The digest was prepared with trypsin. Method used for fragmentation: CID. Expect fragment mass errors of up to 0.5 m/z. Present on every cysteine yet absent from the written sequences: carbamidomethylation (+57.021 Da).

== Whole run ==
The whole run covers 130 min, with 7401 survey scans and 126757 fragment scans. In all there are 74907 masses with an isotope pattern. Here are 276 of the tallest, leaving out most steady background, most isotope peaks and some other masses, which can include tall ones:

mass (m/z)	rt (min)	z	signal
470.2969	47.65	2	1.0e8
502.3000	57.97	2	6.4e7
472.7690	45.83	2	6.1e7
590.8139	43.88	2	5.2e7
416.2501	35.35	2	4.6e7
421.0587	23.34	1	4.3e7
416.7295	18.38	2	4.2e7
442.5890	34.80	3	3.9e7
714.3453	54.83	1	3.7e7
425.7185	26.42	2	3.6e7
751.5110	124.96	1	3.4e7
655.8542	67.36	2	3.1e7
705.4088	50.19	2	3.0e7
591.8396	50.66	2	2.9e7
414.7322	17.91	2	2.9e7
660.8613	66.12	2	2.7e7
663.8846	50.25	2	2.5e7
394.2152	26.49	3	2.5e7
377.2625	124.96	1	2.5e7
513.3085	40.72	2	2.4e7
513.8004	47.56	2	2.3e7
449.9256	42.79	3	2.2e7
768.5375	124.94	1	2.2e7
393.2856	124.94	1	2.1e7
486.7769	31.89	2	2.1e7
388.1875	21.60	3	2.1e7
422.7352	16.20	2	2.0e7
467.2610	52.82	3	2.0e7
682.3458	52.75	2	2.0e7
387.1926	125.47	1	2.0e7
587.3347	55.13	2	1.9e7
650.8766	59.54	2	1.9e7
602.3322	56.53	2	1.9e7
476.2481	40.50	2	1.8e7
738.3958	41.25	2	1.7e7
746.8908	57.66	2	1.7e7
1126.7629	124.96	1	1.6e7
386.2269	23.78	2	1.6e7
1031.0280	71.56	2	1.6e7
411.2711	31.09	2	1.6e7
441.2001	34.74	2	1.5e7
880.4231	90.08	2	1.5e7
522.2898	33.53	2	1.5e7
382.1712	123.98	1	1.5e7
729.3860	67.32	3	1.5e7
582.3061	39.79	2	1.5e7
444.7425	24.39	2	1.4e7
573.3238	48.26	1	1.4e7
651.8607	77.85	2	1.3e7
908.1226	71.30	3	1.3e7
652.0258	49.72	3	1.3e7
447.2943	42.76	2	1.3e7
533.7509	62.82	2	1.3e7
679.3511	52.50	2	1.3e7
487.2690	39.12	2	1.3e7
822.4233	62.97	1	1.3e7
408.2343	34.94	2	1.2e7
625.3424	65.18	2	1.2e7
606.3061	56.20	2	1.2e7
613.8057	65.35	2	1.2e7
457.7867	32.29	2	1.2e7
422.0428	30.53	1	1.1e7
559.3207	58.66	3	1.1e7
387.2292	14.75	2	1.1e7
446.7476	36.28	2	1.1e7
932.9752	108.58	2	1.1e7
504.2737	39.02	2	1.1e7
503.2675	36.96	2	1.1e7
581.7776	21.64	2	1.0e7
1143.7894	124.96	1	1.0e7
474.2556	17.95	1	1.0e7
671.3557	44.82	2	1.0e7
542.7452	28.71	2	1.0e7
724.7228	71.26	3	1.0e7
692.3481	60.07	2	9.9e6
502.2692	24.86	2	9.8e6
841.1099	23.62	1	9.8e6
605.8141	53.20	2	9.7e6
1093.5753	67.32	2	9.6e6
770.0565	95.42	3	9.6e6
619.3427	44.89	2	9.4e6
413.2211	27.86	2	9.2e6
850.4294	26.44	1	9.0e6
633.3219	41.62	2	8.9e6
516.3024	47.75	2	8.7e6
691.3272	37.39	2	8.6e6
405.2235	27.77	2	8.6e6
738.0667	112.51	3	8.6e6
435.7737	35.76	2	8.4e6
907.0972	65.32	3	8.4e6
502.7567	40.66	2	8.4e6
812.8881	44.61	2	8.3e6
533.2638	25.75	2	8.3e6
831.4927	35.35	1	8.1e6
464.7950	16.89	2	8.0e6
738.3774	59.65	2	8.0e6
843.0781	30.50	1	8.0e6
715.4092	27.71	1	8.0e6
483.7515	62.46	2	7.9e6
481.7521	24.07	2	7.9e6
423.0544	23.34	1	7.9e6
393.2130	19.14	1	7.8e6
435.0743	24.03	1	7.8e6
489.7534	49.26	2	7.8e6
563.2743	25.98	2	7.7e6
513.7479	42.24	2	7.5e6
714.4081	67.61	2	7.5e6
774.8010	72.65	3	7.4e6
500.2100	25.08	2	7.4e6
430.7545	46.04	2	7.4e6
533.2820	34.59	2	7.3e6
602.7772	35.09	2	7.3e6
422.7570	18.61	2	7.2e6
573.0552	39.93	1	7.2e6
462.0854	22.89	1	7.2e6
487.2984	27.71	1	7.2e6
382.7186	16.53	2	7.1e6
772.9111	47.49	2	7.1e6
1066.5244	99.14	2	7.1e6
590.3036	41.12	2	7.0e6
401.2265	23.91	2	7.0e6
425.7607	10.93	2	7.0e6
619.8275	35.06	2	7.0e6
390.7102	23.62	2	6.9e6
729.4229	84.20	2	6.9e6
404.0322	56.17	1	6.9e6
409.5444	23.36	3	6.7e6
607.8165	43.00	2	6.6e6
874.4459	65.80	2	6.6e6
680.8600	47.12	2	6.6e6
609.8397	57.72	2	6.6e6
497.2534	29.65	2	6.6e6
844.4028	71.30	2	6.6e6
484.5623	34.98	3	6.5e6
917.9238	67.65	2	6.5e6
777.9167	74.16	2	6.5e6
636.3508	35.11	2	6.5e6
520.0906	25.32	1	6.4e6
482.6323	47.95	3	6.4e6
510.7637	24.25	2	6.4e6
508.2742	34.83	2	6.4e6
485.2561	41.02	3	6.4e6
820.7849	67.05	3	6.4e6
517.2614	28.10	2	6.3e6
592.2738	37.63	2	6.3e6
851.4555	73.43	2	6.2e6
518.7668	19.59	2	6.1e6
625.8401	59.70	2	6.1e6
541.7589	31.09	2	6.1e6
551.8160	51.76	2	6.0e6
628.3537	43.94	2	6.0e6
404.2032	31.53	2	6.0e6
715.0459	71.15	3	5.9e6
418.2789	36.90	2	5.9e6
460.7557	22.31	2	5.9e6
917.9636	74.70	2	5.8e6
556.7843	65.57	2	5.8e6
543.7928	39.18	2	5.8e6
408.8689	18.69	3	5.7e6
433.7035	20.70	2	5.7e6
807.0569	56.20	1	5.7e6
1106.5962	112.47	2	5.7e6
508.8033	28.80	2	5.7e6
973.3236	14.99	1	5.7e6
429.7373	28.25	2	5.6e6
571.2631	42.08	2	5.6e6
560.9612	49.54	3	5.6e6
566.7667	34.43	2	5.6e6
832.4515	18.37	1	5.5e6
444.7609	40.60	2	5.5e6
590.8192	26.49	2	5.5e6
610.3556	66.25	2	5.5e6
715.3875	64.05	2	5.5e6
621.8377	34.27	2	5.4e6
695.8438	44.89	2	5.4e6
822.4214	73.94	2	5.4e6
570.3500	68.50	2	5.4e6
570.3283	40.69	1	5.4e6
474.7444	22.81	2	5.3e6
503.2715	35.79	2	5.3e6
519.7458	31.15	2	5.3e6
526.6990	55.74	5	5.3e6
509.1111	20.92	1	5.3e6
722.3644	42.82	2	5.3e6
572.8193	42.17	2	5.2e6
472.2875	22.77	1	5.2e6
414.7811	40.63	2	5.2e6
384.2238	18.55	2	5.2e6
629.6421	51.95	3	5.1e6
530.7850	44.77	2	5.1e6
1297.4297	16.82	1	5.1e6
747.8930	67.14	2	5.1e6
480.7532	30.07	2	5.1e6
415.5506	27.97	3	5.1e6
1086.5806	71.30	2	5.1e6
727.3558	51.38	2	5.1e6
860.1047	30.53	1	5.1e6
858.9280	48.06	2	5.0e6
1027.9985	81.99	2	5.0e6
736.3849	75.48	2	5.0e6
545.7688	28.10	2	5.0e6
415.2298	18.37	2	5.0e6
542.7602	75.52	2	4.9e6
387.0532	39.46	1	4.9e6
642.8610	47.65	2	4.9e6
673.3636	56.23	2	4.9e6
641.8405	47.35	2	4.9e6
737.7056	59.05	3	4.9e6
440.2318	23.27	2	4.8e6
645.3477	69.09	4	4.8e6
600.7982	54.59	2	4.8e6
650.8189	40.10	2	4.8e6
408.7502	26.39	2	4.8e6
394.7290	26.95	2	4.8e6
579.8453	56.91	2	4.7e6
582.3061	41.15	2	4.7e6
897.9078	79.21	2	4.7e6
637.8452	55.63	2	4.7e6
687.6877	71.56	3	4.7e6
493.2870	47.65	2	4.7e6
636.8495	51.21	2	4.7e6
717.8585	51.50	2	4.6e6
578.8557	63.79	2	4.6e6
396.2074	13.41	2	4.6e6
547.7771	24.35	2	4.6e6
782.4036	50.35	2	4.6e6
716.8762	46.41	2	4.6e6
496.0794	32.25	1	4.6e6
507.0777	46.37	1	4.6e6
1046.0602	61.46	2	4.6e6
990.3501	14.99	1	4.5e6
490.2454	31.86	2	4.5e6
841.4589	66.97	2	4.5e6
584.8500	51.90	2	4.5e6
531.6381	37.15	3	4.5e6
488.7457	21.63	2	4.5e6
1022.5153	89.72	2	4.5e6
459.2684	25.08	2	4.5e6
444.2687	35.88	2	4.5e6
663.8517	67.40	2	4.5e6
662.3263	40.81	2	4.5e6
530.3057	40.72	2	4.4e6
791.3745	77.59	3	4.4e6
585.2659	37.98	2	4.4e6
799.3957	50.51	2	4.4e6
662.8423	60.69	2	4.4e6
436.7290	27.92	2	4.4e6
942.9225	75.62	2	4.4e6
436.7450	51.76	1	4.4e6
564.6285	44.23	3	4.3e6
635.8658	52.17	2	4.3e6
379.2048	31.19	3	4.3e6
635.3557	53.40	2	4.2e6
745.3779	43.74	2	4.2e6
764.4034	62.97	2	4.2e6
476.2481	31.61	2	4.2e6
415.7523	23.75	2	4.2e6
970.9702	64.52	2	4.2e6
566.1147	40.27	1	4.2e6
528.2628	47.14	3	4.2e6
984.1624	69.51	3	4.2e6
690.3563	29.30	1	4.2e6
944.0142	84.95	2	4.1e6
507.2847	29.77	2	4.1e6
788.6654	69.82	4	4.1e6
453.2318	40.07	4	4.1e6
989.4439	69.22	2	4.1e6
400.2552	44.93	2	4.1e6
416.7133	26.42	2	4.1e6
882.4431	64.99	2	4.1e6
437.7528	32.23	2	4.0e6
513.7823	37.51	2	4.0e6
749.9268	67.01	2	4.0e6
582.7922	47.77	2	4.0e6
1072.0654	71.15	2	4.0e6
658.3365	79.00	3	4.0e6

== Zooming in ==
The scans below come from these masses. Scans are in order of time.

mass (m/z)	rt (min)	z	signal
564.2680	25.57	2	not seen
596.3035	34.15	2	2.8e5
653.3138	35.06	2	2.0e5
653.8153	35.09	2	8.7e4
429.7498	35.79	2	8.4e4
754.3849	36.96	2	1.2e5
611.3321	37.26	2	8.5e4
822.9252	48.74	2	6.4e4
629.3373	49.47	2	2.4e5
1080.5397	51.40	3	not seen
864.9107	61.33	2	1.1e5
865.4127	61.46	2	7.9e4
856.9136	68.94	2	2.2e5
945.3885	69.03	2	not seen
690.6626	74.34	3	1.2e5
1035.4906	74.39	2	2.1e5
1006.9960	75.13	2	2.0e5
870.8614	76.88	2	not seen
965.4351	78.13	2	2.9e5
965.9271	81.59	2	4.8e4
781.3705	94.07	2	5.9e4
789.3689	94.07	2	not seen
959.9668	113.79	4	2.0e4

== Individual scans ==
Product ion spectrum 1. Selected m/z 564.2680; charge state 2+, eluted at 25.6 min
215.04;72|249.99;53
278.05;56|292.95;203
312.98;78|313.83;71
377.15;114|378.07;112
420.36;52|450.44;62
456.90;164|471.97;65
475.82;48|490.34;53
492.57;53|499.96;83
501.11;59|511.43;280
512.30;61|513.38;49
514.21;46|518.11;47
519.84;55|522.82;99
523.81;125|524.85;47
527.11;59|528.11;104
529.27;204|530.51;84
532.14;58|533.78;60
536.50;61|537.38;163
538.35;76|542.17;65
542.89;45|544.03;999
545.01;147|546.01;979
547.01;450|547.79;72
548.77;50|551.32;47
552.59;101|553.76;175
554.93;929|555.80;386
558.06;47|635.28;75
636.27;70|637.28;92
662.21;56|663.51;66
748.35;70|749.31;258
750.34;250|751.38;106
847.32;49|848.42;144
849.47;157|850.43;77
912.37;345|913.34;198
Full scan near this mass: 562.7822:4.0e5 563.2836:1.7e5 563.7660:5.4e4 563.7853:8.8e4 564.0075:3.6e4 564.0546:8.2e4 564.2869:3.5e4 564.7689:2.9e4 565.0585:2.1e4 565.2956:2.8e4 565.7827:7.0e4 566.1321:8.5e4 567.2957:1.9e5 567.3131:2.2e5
Possible identities:
* LTYSAEDEAK isolated at M+1 (prob. 0.40)
Matched peaks: 662.21 is y6, 749.31 is y7, 912.37 is y8, 456.90 is y8(2+), 215.04 is b2, 637.28 is a6, 554.93 is parent-H2O(2+), 913.34 is y8 iso1

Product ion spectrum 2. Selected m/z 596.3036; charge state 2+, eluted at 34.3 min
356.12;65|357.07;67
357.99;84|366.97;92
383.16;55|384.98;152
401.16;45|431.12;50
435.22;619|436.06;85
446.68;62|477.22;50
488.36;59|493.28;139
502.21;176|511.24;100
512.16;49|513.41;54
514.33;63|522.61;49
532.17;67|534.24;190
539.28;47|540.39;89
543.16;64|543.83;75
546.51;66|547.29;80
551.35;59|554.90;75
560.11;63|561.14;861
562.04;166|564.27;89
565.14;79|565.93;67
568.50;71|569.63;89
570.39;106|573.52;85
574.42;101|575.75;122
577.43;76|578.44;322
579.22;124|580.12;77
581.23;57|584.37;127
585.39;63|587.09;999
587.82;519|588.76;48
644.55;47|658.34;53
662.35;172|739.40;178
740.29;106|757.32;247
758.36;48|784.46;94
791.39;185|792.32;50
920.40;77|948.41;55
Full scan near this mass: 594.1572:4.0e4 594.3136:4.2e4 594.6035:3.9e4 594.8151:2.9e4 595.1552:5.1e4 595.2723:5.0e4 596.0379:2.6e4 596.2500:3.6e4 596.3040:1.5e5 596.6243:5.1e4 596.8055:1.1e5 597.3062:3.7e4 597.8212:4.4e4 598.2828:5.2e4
Possible identities:
* LGTEEQVPYR (prob. 0.99)
Matched peaks: 435.22 is y3, 534.24 is y4, 662.35 is y5, 791.39 is y6, 920.40 is y7, 511.24 is y8(2+), 401.16 is b4, 658.34 is b6, 757.32 is b7, 383.16 is b4-H2O, 739.40 is b7-H2O, 502.21 is a5 or y8-H2O(2+), 587.09 is parent-H2O(2+), 436.06 is y3 iso1, 758.36 is b7 iso1, 792.32 is y6 iso1

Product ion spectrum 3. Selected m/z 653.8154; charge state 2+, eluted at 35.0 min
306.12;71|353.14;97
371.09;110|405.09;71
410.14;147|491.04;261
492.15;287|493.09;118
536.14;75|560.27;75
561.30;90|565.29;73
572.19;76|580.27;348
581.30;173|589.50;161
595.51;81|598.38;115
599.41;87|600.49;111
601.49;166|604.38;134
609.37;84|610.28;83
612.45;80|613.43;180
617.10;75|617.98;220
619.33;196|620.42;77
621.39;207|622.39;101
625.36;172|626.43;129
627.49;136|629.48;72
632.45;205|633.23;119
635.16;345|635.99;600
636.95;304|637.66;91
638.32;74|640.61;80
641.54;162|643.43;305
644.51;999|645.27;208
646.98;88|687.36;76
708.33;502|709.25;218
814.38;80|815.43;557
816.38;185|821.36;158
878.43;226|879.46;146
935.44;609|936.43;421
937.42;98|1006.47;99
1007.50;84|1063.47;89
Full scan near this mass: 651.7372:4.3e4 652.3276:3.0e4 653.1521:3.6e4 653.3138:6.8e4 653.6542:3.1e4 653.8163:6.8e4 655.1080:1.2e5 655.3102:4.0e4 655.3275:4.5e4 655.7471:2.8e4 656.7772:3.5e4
Possible identities:
* AGGGGAGGLSESVMR isolated at M+1 (prob. 0.99)
Matched peaks: 306.12 is y2, 405.09 is y3, 492.15 is y4, 621.39 is y5, 708.33 is y6, 821.36 is y7, 878.43 is y8, 935.44 is y9, 1006.47 is y10, 1063.47 is y11, 589.50 is y13(2+), 617.98 is y14(2+), 371.09 is b6, 598.38 is b9, 814.38 is b11, 353.14 is b6-H2O, 410.14 is b7-H2O, 580.27 is b9-H2O or y13-H2O(2+), 644.51 is parent-H2O(2+), 493.09 is y4 iso1, 622.39 is y5 iso1, 709.25 is y6 iso1, 879.46 is y8 iso1, 936.43 is y9 iso1

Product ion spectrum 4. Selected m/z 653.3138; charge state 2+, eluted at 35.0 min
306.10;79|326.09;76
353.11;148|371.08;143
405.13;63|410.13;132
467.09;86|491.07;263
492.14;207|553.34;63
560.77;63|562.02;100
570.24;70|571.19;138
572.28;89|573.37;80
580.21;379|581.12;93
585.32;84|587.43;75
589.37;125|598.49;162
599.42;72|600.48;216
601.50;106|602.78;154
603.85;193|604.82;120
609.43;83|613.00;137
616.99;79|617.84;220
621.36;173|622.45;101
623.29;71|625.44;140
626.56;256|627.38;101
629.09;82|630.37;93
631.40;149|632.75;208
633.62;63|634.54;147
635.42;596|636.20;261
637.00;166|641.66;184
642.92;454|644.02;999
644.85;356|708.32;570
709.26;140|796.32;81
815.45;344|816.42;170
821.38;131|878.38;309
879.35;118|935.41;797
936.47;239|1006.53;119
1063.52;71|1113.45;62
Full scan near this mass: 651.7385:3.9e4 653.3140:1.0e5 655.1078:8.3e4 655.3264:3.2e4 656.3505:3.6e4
Possible identities:
* AGGGGAGGLSESVMR (prob. 0.99)
Matched peaks: 306.10 is y2, 405.13 is y3, 621.36 is y5, 708.32 is y6, 821.38 is y7, 878.38 is y8, 935.41 is y9, 1006.53 is y10, 1063.52 is y11, 560.77 is y12(2+), 589.37 is y13(2+), 617.84 is y14(2+), 371.08 is b6, 353.11 is b6-H2O, 410.13 is b7-H2O, 467.09 is b8-H2O, 796.32 is b11-H2O, 1113.45 is b14-H2O, 570.24 is a9, 580.21 is b9-H2O or y13-H2O(2+), 644.02 is parent-H2O(2+), 709.26 is y6 iso1, 879.35 is y8 iso1, 936.47 is y9 iso1

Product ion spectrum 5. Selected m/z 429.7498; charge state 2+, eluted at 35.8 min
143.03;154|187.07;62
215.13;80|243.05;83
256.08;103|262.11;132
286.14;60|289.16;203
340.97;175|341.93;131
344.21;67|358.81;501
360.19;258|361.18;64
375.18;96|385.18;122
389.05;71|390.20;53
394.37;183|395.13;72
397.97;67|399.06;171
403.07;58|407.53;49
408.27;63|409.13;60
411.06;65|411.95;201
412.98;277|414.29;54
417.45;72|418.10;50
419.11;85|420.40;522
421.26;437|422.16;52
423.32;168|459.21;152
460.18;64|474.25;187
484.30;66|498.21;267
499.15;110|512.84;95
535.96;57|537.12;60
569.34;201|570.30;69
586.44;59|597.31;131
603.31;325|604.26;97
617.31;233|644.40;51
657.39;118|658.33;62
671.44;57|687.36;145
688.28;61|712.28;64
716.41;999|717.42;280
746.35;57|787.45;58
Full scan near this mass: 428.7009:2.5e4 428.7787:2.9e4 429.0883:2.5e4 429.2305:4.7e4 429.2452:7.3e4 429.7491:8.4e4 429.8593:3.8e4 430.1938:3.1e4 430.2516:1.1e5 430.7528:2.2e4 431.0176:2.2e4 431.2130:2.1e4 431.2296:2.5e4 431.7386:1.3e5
Possible identities:
* AALEVLDK (prob. 0.99)
Matched peaks: 262.11 is y2, 375.18 is y3, 474.25 is y4, 603.31 is y5, 716.41 is y6, 358.81 is y6(2+), 787.45 is y7, 394.37 is y7(2+), 143.03 is b2, 256.08 is b3, 385.18 is b4, 484.30 is b5, 597.31 is b6, 712.28 is b7, 569.34 is a6, 420.40 is parent-H2O(2+), 604.26 is y5 iso1, 717.42 is y6 iso1

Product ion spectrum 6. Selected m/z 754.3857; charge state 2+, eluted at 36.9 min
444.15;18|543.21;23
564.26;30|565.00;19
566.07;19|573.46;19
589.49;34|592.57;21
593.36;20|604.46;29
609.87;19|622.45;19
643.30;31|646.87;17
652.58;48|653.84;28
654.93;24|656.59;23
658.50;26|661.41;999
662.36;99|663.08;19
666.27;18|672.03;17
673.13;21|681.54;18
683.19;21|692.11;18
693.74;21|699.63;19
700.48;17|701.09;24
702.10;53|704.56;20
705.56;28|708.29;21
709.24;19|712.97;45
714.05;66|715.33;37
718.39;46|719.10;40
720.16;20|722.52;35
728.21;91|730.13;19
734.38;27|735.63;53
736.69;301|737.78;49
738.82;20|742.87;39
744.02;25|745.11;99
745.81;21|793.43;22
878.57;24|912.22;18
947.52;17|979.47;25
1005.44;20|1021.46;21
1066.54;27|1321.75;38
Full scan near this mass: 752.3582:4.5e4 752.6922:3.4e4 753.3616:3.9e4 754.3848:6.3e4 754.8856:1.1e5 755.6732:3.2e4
Possible identities:
* SVPASSTYTAVEAPK (prob. 0.99)
Matched peaks: 543.21 is y5, 715.33 is y7, 878.57 is y8, 979.47 is y9, 1066.54 is y10, 1321.75 is y13, 661.41 is y13(2+), 793.43 is b8, 745.11 is parent-H2O(2+)

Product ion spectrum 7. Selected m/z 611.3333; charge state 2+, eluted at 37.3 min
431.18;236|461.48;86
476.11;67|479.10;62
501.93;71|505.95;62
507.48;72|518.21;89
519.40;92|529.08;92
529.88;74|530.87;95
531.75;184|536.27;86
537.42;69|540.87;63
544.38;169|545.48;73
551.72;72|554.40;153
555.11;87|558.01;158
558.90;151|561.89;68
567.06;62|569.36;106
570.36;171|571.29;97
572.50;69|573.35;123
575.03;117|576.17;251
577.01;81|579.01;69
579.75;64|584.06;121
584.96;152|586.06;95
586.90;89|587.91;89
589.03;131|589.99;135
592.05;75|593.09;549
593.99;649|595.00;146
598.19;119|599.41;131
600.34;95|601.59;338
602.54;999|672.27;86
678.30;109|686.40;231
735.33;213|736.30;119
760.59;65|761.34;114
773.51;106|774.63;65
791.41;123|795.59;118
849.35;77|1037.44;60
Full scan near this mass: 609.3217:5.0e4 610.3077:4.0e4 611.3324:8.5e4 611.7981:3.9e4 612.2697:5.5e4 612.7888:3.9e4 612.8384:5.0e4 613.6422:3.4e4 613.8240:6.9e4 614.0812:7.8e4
Possible identities:
* ALSTYAAIQQR (prob. 0.90)
Matched peaks: 431.18 is y3, 544.38 is y4, 686.40 is y6, 849.35 is y7, 1037.44 is y9, 519.40 is y9(2+), 536.27 is b5, 678.30 is b7, 791.41 is b8, 518.21 is b5-H2O, 602.54 is parent-H2O(2+), 545.48 is y4 iso1

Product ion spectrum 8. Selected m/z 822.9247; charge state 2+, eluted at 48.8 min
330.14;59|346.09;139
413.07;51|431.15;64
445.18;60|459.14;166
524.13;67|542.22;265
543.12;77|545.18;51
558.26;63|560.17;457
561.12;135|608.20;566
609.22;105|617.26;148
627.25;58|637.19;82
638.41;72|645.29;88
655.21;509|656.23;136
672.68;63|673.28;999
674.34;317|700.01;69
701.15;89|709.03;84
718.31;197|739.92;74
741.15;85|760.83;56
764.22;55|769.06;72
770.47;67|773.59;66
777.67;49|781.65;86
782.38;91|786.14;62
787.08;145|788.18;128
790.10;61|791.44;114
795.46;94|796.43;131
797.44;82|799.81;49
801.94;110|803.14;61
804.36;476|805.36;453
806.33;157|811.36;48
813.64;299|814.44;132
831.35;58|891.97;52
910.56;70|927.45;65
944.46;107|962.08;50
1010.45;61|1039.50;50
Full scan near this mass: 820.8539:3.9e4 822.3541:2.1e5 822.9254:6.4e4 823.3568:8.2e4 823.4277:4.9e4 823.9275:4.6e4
Possible identities:
* VETGSNLLITGPN(+0.98)GSGK (prob. 0.85)
Matched peaks: 560.17 is y6, 617.26 is y7, 718.31 is y8, 831.35 is y9, 944.46 is y10, 709.03 is y15(2+), 445.18 is y5-H2O, 542.22 is y6-H2O, 1039.50 is y11-H2O, 796.43 is b8-H2O, 910.56 is b9-NH3, 1010.45 is b10-H2O, 673.28 is a7, 561.12 is y6 iso1, 797.44 is b8-H2O iso1

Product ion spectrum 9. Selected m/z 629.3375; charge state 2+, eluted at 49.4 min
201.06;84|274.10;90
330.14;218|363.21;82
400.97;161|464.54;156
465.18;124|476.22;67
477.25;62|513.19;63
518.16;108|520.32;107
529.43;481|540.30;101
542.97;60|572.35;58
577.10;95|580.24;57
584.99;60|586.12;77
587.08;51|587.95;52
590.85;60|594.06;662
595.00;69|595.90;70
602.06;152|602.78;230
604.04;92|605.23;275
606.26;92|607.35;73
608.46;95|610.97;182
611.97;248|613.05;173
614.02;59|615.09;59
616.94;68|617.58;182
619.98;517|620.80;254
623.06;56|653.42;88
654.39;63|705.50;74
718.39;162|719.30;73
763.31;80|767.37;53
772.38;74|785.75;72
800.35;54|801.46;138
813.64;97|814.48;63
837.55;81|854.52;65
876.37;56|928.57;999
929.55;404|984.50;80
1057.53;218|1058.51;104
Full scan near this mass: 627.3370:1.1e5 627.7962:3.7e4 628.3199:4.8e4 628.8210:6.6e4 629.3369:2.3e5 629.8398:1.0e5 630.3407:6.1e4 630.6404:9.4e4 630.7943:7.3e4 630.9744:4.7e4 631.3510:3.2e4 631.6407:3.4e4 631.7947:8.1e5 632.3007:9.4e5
Possible identities:
* SIEPILSEDVR (prob. 0.99)
Matched peaks: 274.10 is y2, 518.16 is y4, 605.23 is y5, 718.39 is y6, 928.57 is y8, 1057.53 is y9, 529.43 is y9(2+), 201.06 is b2, 330.14 is b3, 540.30 is b5, 653.42 is b6, 984.50 is b9, 619.98 is parent-H2O(2+), 606.26 is y5 iso1, 719.30 is y6 iso1, 929.55 is y8 iso1, 1058.51 is y9 iso1

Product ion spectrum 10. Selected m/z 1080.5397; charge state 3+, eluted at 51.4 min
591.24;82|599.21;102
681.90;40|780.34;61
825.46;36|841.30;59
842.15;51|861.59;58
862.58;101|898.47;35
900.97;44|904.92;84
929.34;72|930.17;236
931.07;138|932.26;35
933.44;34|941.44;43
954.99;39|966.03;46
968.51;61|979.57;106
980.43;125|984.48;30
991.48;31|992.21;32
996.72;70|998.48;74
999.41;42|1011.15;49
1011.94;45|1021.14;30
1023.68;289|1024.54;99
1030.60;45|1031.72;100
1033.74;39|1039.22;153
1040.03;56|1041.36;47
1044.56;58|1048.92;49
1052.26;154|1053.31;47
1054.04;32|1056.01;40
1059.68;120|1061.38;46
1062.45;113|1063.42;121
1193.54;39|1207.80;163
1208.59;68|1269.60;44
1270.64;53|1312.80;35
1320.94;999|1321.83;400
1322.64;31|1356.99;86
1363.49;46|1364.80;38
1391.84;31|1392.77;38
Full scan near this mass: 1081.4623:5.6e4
Possible identities:
* VEVEAAPEPEAAPPAVPAAEPEAPAKDVTEEK isolated at M+1 (prob. 0.40)
Matched peaks: 1023.68 is y20(2+), 1207.80 is y24(2+), 1320.94 is y26(2+), 1391.84 is y28(2+), 599.21 is b6, 825.46 is b8, 1193.54 is b12

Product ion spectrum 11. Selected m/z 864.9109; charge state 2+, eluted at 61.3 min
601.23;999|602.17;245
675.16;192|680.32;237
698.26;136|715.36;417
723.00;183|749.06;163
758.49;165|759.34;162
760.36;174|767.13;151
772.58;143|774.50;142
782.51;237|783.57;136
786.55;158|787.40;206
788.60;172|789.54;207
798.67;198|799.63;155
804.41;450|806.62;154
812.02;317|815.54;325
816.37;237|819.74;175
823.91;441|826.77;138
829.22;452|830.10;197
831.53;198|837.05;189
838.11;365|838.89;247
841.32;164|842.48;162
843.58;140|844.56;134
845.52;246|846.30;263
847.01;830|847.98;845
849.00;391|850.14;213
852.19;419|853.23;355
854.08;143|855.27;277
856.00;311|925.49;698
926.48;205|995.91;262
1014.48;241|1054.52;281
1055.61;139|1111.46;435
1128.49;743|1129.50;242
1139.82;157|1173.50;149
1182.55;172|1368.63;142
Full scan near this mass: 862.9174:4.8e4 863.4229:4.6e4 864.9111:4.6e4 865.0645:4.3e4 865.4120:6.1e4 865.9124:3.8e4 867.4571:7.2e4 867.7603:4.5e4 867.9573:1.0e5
Possible identities:
* VNM(+15.99)WQEPLNPGNWK (prob. 0.99)
Matched peaks: 601.23 is y5, 715.36 is y6, 925.49 is y8, 1054.52 is y9, 1182.55 is y10, 1368.63 is y11, 758.49 is y12(2+), 815.54 is y13(2+), 675.16 is b5, 804.41 is b6, 1014.48 is b8, 1128.49 is b9, 1111.46 is b9-NH3, 856.00 is parent-H2O(2+), 602.17 is y5 iso1, 926.48 is y8 iso1, 1055.61 is y9 iso1, 1129.50 is b9 iso1

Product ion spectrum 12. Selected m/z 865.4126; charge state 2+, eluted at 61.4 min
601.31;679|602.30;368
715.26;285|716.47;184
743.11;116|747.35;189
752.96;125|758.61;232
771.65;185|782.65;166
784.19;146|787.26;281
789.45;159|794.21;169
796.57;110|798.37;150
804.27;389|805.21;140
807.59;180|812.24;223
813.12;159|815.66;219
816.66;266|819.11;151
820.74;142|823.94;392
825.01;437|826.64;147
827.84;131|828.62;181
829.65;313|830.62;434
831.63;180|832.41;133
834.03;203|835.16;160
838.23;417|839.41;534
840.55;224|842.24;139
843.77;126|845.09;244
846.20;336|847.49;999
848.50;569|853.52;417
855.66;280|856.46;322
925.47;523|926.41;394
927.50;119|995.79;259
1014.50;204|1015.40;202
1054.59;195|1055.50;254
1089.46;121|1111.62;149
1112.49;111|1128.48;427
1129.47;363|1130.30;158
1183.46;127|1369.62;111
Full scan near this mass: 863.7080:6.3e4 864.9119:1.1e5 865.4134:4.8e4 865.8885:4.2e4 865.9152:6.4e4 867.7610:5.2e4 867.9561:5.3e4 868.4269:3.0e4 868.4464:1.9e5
Possible identities:
* VNM(+15.99)WQEPLNPGNWK isolated at M+1 (prob. 0.90)
* VNM(+15.99)WQEPLN(+0.98)PGNWK (prob. 0.05)
Either deamidation, or the instrument picked a heavier isotope.
Matched peaks for the first candidate: 601.31 is y5, 715.26 is y6, 925.47 is y8, 1054.59 is y9, 804.27 is b6, 1014.50 is b8, 1128.48 is b9, 787.26 is b6-NH3, 805.21 is b6 iso1, 926.41 is y8 iso1, 1129.47 is b9 iso1

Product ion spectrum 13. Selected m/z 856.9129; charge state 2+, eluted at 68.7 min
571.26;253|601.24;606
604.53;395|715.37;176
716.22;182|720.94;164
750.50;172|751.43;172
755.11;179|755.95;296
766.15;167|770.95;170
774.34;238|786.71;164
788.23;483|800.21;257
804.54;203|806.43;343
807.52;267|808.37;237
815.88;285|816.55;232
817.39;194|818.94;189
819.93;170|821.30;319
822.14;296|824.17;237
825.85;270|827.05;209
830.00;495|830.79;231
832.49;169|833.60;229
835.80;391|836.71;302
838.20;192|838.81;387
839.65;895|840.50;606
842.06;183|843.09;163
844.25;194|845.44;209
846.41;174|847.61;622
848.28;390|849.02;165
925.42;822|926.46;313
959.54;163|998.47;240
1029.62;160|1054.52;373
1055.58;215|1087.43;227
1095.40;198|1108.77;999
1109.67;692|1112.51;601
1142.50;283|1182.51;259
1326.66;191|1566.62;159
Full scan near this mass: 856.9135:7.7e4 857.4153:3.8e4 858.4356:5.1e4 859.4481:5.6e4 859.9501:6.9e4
Compared with scan 11, this peptide measures about 16.00 Da lighter. The peaks in common include that scan's y5, y6, y8, y9 and y10. Shifted by that mass, divided by the ion's charge: that scan's b6 to 788.23, b8 to 998.47, b9 to 1112.51, y12(2+) to 750.50.
Possible identities:
* VNMWQEPLNPGNWK (prob. 0.99)
Matched peaks: 601.24 is y5, 715.37 is y6, 925.42 is y8, 1054.52 is y9, 1182.51 is y10, 750.50 is y12(2+), 788.23 is b6, 998.47 is b8, 1112.51 is b9, 1566.62 is b13, 1095.40 is b9-NH3, 847.61 is parent-H2O(2+), 926.46 is y8 iso1, 1055.58 is y9 iso1

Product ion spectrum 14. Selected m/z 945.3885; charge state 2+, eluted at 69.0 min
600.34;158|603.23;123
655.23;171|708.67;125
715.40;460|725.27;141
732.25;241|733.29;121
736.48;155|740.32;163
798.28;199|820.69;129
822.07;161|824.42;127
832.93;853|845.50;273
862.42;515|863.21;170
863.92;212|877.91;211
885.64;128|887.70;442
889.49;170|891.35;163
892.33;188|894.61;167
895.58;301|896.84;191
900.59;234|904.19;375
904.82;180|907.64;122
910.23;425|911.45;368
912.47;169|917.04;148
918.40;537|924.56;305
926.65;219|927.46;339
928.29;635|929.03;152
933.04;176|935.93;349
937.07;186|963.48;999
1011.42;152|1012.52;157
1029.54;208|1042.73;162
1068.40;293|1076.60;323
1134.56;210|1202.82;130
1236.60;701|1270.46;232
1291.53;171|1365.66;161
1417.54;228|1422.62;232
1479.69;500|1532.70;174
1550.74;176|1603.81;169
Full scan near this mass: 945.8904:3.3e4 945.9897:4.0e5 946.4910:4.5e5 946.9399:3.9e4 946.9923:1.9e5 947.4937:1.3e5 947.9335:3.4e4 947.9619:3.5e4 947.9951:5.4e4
Possible identities:
* AQAAMFSDPNMAMDMMK (prob. 0.50)
Matched peaks: 655.23 is y5, 1068.40 is y9, 1270.46 is y11, 1417.54 is y12, 910.23 is y16(2+), 603.23 is b6-NH3, 935.93 is parent-H2O(2+)

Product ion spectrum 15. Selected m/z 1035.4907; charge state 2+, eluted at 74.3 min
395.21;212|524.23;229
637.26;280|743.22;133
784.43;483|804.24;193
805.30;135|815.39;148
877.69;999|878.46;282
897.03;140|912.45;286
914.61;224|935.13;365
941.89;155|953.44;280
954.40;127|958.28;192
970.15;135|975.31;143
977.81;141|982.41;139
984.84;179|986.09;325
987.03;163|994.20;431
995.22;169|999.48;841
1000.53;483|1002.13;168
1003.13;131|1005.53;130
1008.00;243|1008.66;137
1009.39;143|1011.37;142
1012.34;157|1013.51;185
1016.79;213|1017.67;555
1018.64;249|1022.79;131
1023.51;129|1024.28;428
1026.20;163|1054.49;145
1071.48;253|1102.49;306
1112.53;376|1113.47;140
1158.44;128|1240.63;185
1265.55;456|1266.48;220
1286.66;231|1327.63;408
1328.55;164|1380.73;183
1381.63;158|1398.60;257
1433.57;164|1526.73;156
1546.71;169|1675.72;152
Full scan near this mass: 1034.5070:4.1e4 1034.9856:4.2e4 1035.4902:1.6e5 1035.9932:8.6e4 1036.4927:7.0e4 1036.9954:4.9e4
Possible identities:
* LEEGDQASQLSQFLEGYR (prob. 0.99)
Matched peaks: 395.21 is y3, 524.23 is y4, 637.26 is y5, 784.43 is y6, 912.45 is y7, 999.48 is y8, 1112.53 is y9, 1240.63 is y10, 1327.63 is y11, 1398.60 is y12, 1526.73 is y13, 914.61 is y16(2+), 743.22 is b7, 958.28 is b9, 1071.48 is b10, 1158.44 is b11, 1286.66 is b12, 1433.57 is b13, 1546.71 is b14, 1675.72 is b15, 982.41 is y8-NH3, 1380.73 is y12-H2O, 1054.49 is b10-NH3, 1000.53 is y8 iso1, 1113.47 is y9 iso1, 1328.55 is y11 iso1

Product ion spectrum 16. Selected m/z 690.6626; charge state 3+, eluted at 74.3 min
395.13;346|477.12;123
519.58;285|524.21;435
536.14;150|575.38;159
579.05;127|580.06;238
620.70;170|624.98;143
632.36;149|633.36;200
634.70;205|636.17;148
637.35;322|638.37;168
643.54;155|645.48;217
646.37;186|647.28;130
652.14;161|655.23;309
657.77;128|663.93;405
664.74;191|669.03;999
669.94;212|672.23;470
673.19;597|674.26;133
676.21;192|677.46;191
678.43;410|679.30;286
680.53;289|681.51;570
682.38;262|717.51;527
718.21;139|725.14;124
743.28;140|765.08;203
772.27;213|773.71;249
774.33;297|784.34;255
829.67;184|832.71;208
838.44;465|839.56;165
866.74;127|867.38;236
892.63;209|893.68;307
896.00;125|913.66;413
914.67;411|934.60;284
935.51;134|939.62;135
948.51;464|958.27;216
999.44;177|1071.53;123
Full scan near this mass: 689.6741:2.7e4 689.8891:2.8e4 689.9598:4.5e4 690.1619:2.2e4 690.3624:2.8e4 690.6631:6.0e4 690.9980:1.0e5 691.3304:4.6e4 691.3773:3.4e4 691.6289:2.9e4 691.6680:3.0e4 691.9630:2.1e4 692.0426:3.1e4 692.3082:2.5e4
The same neutral mass as scan 15, in a different charge state and at about the same time. The peaks in common include scan 15's b7, b9, b10, y3, y4, y5, y6 and y8.
Possible identities:
* LEEGDQASQLSQFLEGYR (prob. 0.99)
Matched peaks: 395.13 is y3, 524.21 is y4, 637.35 is y5, 784.34 is y6, 999.44 is y8, 620.70 is y10(2+), 672.23 is b6, 743.28 is b7, 958.27 is b9, 1071.53 is b10, 536.14 is b10(2+), 717.51 is b13(2+), 838.44 is b15(2+), 948.51 is b17(2+), 638.37 is y5 iso1

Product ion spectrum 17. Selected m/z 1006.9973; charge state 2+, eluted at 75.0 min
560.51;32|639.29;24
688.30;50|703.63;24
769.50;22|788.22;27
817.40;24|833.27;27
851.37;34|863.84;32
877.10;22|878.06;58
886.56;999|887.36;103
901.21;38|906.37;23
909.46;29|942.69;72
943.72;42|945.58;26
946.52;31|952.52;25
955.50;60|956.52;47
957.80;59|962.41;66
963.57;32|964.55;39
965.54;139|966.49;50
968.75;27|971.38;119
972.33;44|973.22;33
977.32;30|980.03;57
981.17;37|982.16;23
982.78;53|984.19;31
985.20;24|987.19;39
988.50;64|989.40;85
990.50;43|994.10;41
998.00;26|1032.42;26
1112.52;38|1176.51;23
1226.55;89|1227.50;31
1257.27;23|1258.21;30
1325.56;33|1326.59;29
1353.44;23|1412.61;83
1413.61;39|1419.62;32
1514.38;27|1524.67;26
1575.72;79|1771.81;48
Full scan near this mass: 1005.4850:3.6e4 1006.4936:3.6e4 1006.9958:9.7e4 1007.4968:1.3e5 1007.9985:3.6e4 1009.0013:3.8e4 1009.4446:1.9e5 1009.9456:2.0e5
Possible identities:
* GAIPVYWNFNYGAAGDGLK (prob. 0.99)
Matched peaks: 688.30 is y8, 851.37 is y9, 965.54 is y10, 1112.52 is y11, 1226.55 is y12, 1412.61 is y13, 1575.72 is y14, 1771.81 is y16, 886.56 is y16(2+), 1325.56 is b11, 1524.67 is b14, 769.50 is b7-H2O, 998.00 is parent-H2O(2+), 966.49 is y10 iso1, 1227.50 is y12 iso1, 1326.59 is b11 iso1, 1413.61 is y13 iso1

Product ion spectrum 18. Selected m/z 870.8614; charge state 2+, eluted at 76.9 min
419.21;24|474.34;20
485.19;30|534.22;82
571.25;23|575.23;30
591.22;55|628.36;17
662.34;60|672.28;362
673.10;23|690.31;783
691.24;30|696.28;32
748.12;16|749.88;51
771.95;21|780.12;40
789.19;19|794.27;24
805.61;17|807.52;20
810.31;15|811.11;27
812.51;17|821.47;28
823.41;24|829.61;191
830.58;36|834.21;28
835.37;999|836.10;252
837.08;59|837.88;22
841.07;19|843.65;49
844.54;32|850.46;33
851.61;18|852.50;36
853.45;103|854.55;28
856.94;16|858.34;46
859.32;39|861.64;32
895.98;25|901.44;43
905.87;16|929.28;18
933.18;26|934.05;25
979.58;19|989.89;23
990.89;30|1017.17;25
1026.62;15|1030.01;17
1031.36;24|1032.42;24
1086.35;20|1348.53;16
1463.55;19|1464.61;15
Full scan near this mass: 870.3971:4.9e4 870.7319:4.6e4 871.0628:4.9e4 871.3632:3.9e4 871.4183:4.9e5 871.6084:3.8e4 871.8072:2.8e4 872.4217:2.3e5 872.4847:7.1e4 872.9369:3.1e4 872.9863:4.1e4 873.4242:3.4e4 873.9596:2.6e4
Possible identities:
* NYDDFNEFFWSEK (prob. 0.90)
Matched peaks: 696.28 is y5

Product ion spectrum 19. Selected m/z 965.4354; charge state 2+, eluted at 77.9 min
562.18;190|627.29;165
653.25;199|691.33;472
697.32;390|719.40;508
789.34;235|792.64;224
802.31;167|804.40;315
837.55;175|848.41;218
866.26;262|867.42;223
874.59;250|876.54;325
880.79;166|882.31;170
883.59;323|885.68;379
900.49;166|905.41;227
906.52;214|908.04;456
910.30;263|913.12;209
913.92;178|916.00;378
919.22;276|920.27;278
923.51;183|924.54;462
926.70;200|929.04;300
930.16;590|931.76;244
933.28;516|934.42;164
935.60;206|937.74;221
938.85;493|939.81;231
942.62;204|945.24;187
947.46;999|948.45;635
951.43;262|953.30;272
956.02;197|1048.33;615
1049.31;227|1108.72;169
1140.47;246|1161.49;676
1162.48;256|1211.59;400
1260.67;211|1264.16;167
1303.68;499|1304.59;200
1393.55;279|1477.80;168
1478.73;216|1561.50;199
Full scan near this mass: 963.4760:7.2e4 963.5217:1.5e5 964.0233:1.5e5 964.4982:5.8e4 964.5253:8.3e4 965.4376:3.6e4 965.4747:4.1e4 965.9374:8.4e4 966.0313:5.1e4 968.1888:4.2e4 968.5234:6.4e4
Possible identities:
* YYGGNDVIDEIENLCR (prob. 0.99)
Matched peaks: 562.18 is y4, 691.33 is y5, 804.40 is y6, 933.28 is y7, 1048.33 is y8, 1161.49 is y9, 1260.67 is y10, 802.31 is y14(2+), 882.31 is b8, 653.25 is b6-NH3, 934.42 is y7 iso1, 1049.31 is y8 iso1, 1162.48 is y9 iso1

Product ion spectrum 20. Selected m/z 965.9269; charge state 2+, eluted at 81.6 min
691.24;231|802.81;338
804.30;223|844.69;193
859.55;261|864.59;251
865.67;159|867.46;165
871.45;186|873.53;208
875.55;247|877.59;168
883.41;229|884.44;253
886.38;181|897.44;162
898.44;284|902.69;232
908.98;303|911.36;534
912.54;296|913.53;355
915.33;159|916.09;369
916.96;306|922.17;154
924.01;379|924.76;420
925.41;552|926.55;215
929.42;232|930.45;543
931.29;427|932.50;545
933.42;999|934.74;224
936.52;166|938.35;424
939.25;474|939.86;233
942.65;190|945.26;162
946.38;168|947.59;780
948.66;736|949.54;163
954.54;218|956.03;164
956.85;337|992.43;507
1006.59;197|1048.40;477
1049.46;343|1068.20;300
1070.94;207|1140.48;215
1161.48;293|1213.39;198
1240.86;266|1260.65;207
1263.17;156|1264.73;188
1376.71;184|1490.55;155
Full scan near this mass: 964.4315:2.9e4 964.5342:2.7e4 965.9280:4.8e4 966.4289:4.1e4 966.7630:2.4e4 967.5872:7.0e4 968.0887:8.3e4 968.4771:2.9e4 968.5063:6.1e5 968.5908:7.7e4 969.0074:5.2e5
Compared with scan 19, the neutral mass is about 0.98 Da heavier. The peaks in common include scan 19's y5, y6, y7, y8, y9 and y10.
Possible identities:
* YYGGN(+0.98)DVIDEIENLCR (prob. 0.90)
Matched peaks: 691.24 is y5, 804.30 is y6, 933.42 is y7, 1048.40 is y8, 1161.48 is y9, 1260.65 is y10, 1490.55 is y12, 802.81 is y14(2+), 884.44 is y15(2+), 883.41 is b8, 915.33 is y7-H2O, 956.85 is parent-H2O(2+), 1049.46 is y8 iso1

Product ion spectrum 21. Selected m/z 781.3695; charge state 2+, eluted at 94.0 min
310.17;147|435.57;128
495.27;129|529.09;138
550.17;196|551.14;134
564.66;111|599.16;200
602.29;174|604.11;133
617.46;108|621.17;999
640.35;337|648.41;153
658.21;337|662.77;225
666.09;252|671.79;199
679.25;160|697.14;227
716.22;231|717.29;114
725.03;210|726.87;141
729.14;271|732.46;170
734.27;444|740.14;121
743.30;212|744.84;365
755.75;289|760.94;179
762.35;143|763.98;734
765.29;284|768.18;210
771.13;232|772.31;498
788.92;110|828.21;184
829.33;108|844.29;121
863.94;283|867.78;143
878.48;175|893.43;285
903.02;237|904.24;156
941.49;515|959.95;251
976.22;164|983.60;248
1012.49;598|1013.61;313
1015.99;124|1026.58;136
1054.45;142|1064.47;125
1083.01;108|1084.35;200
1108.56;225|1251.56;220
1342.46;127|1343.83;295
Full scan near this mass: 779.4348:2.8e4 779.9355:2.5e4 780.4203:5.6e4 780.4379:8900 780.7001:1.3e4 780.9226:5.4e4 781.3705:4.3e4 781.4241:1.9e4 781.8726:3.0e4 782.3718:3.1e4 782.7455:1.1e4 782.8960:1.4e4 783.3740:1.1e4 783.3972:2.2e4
Possible identities:
* (+42.01)-ANIDMAAVLADMER (prob. 0.99)
Matched peaks: 550.17 is y4, 621.17 is y5, 734.27 is y6, 725.03 is y13(2+), 658.21 is b6, 729.14 is b7, 828.21 is b8, 941.49 is b9, 1012.49 is b10, 640.35 is b6-H2O, 772.31 is parent-H2O(2+), 829.33 is b8 iso1, 1013.61 is b10 iso1

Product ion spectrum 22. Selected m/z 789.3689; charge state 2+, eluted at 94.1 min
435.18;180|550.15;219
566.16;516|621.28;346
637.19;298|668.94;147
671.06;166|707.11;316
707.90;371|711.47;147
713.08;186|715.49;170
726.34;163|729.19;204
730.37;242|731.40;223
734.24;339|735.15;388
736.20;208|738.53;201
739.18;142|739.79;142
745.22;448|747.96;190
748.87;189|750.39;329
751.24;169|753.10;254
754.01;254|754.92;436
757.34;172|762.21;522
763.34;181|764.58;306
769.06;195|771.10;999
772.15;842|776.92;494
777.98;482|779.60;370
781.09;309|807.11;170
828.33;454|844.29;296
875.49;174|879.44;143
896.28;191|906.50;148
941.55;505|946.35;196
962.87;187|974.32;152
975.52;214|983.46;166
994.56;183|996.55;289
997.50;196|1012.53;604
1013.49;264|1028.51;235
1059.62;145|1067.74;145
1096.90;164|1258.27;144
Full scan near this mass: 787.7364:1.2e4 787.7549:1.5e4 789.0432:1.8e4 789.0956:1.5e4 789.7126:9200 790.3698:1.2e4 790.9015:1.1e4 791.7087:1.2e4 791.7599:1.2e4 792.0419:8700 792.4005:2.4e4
Compared with scan 21, the neutral mass is about 16.00 Da heavier. The peaks in common include scan 21's b7, b8, b9 and b10. Shifted by that mass: scan 21's y4 to 566.16, y5 to 637.19, y6 to 750.39.
Possible identities:
* (+42.01)-ANIDMAAVLADM(+15.99)ER (prob. 0.70)
* (+42.01)-ANIDM(+15.99)AAVLADMER (prob. 0.20)
These differ only in where the modification sits.
Matched peaks for the first candidate: 566.16 is y4, 637.19 is y5, 750.39 is y6, 729.19 is b7, 828.33 is b8, 941.55 is b9, 1012.53 is b10, 994.56 is b10-H2O, 751.24 is y6 iso1, 1013.49 is b10 iso1

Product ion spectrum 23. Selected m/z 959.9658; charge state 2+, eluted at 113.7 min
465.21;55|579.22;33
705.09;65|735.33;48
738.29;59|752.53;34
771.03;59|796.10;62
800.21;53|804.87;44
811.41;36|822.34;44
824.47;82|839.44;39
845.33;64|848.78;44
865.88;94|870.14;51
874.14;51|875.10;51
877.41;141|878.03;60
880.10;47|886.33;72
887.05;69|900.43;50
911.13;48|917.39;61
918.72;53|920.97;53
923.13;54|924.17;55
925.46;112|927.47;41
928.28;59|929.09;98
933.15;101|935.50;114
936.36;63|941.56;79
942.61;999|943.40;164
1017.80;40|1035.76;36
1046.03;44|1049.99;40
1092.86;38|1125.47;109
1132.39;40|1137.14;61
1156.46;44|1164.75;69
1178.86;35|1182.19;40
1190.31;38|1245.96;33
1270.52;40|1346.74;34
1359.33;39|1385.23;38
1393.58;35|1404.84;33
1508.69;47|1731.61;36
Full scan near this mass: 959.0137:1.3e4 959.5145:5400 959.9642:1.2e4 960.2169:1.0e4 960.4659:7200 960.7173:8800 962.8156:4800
Possible identities: none found

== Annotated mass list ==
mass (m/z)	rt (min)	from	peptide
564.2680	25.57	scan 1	LTYSAEDEAK isolated at M+1 (only a guess)
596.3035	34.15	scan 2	LGTEEQVPYR
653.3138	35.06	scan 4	AGGGGAGGLSESVMR
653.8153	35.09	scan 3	AGGGGAGGLSESVMR isolated at M+1
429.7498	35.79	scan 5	AALEVLDK
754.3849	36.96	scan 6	SVPASSTYTAVEAPK
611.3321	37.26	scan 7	ALSTYAAIQQR
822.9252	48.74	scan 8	VETGSNLLITGPN(+0.98)GSGK
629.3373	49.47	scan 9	SIEPILSEDVR
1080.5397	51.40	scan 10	VEVEAAPEPEAAPPAVPAAEPEAPAKDVTEEK isolated at M+1 (only a guess)
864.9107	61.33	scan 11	VNM(+15.99)WQEPLNPGNWK
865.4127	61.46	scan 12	VNM(+15.99)WQEPLNPGNWK isolated at M+1
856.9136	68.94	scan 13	VNMWQEPLNPGNWK
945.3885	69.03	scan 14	AQAAMFSDPNMAMDMMK (only a guess)
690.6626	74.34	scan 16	LEEGDQASQLSQFLEGYR
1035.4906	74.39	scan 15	LEEGDQASQLSQFLEGYR
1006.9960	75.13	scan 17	GAIPVYWNFNYGAAGDGLK
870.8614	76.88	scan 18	NYDDFNEFFWSEK
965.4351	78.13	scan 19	YYGGNDVIDEIENLCR
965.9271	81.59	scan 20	YYGGN(+0.98)DVIDEIENLCR
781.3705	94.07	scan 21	(+42.01)-ANIDMAAVLADMER
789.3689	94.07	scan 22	(+42.01)-ANIDMAAVLADM(+15.99)ER (site uncertain)
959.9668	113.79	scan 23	unknown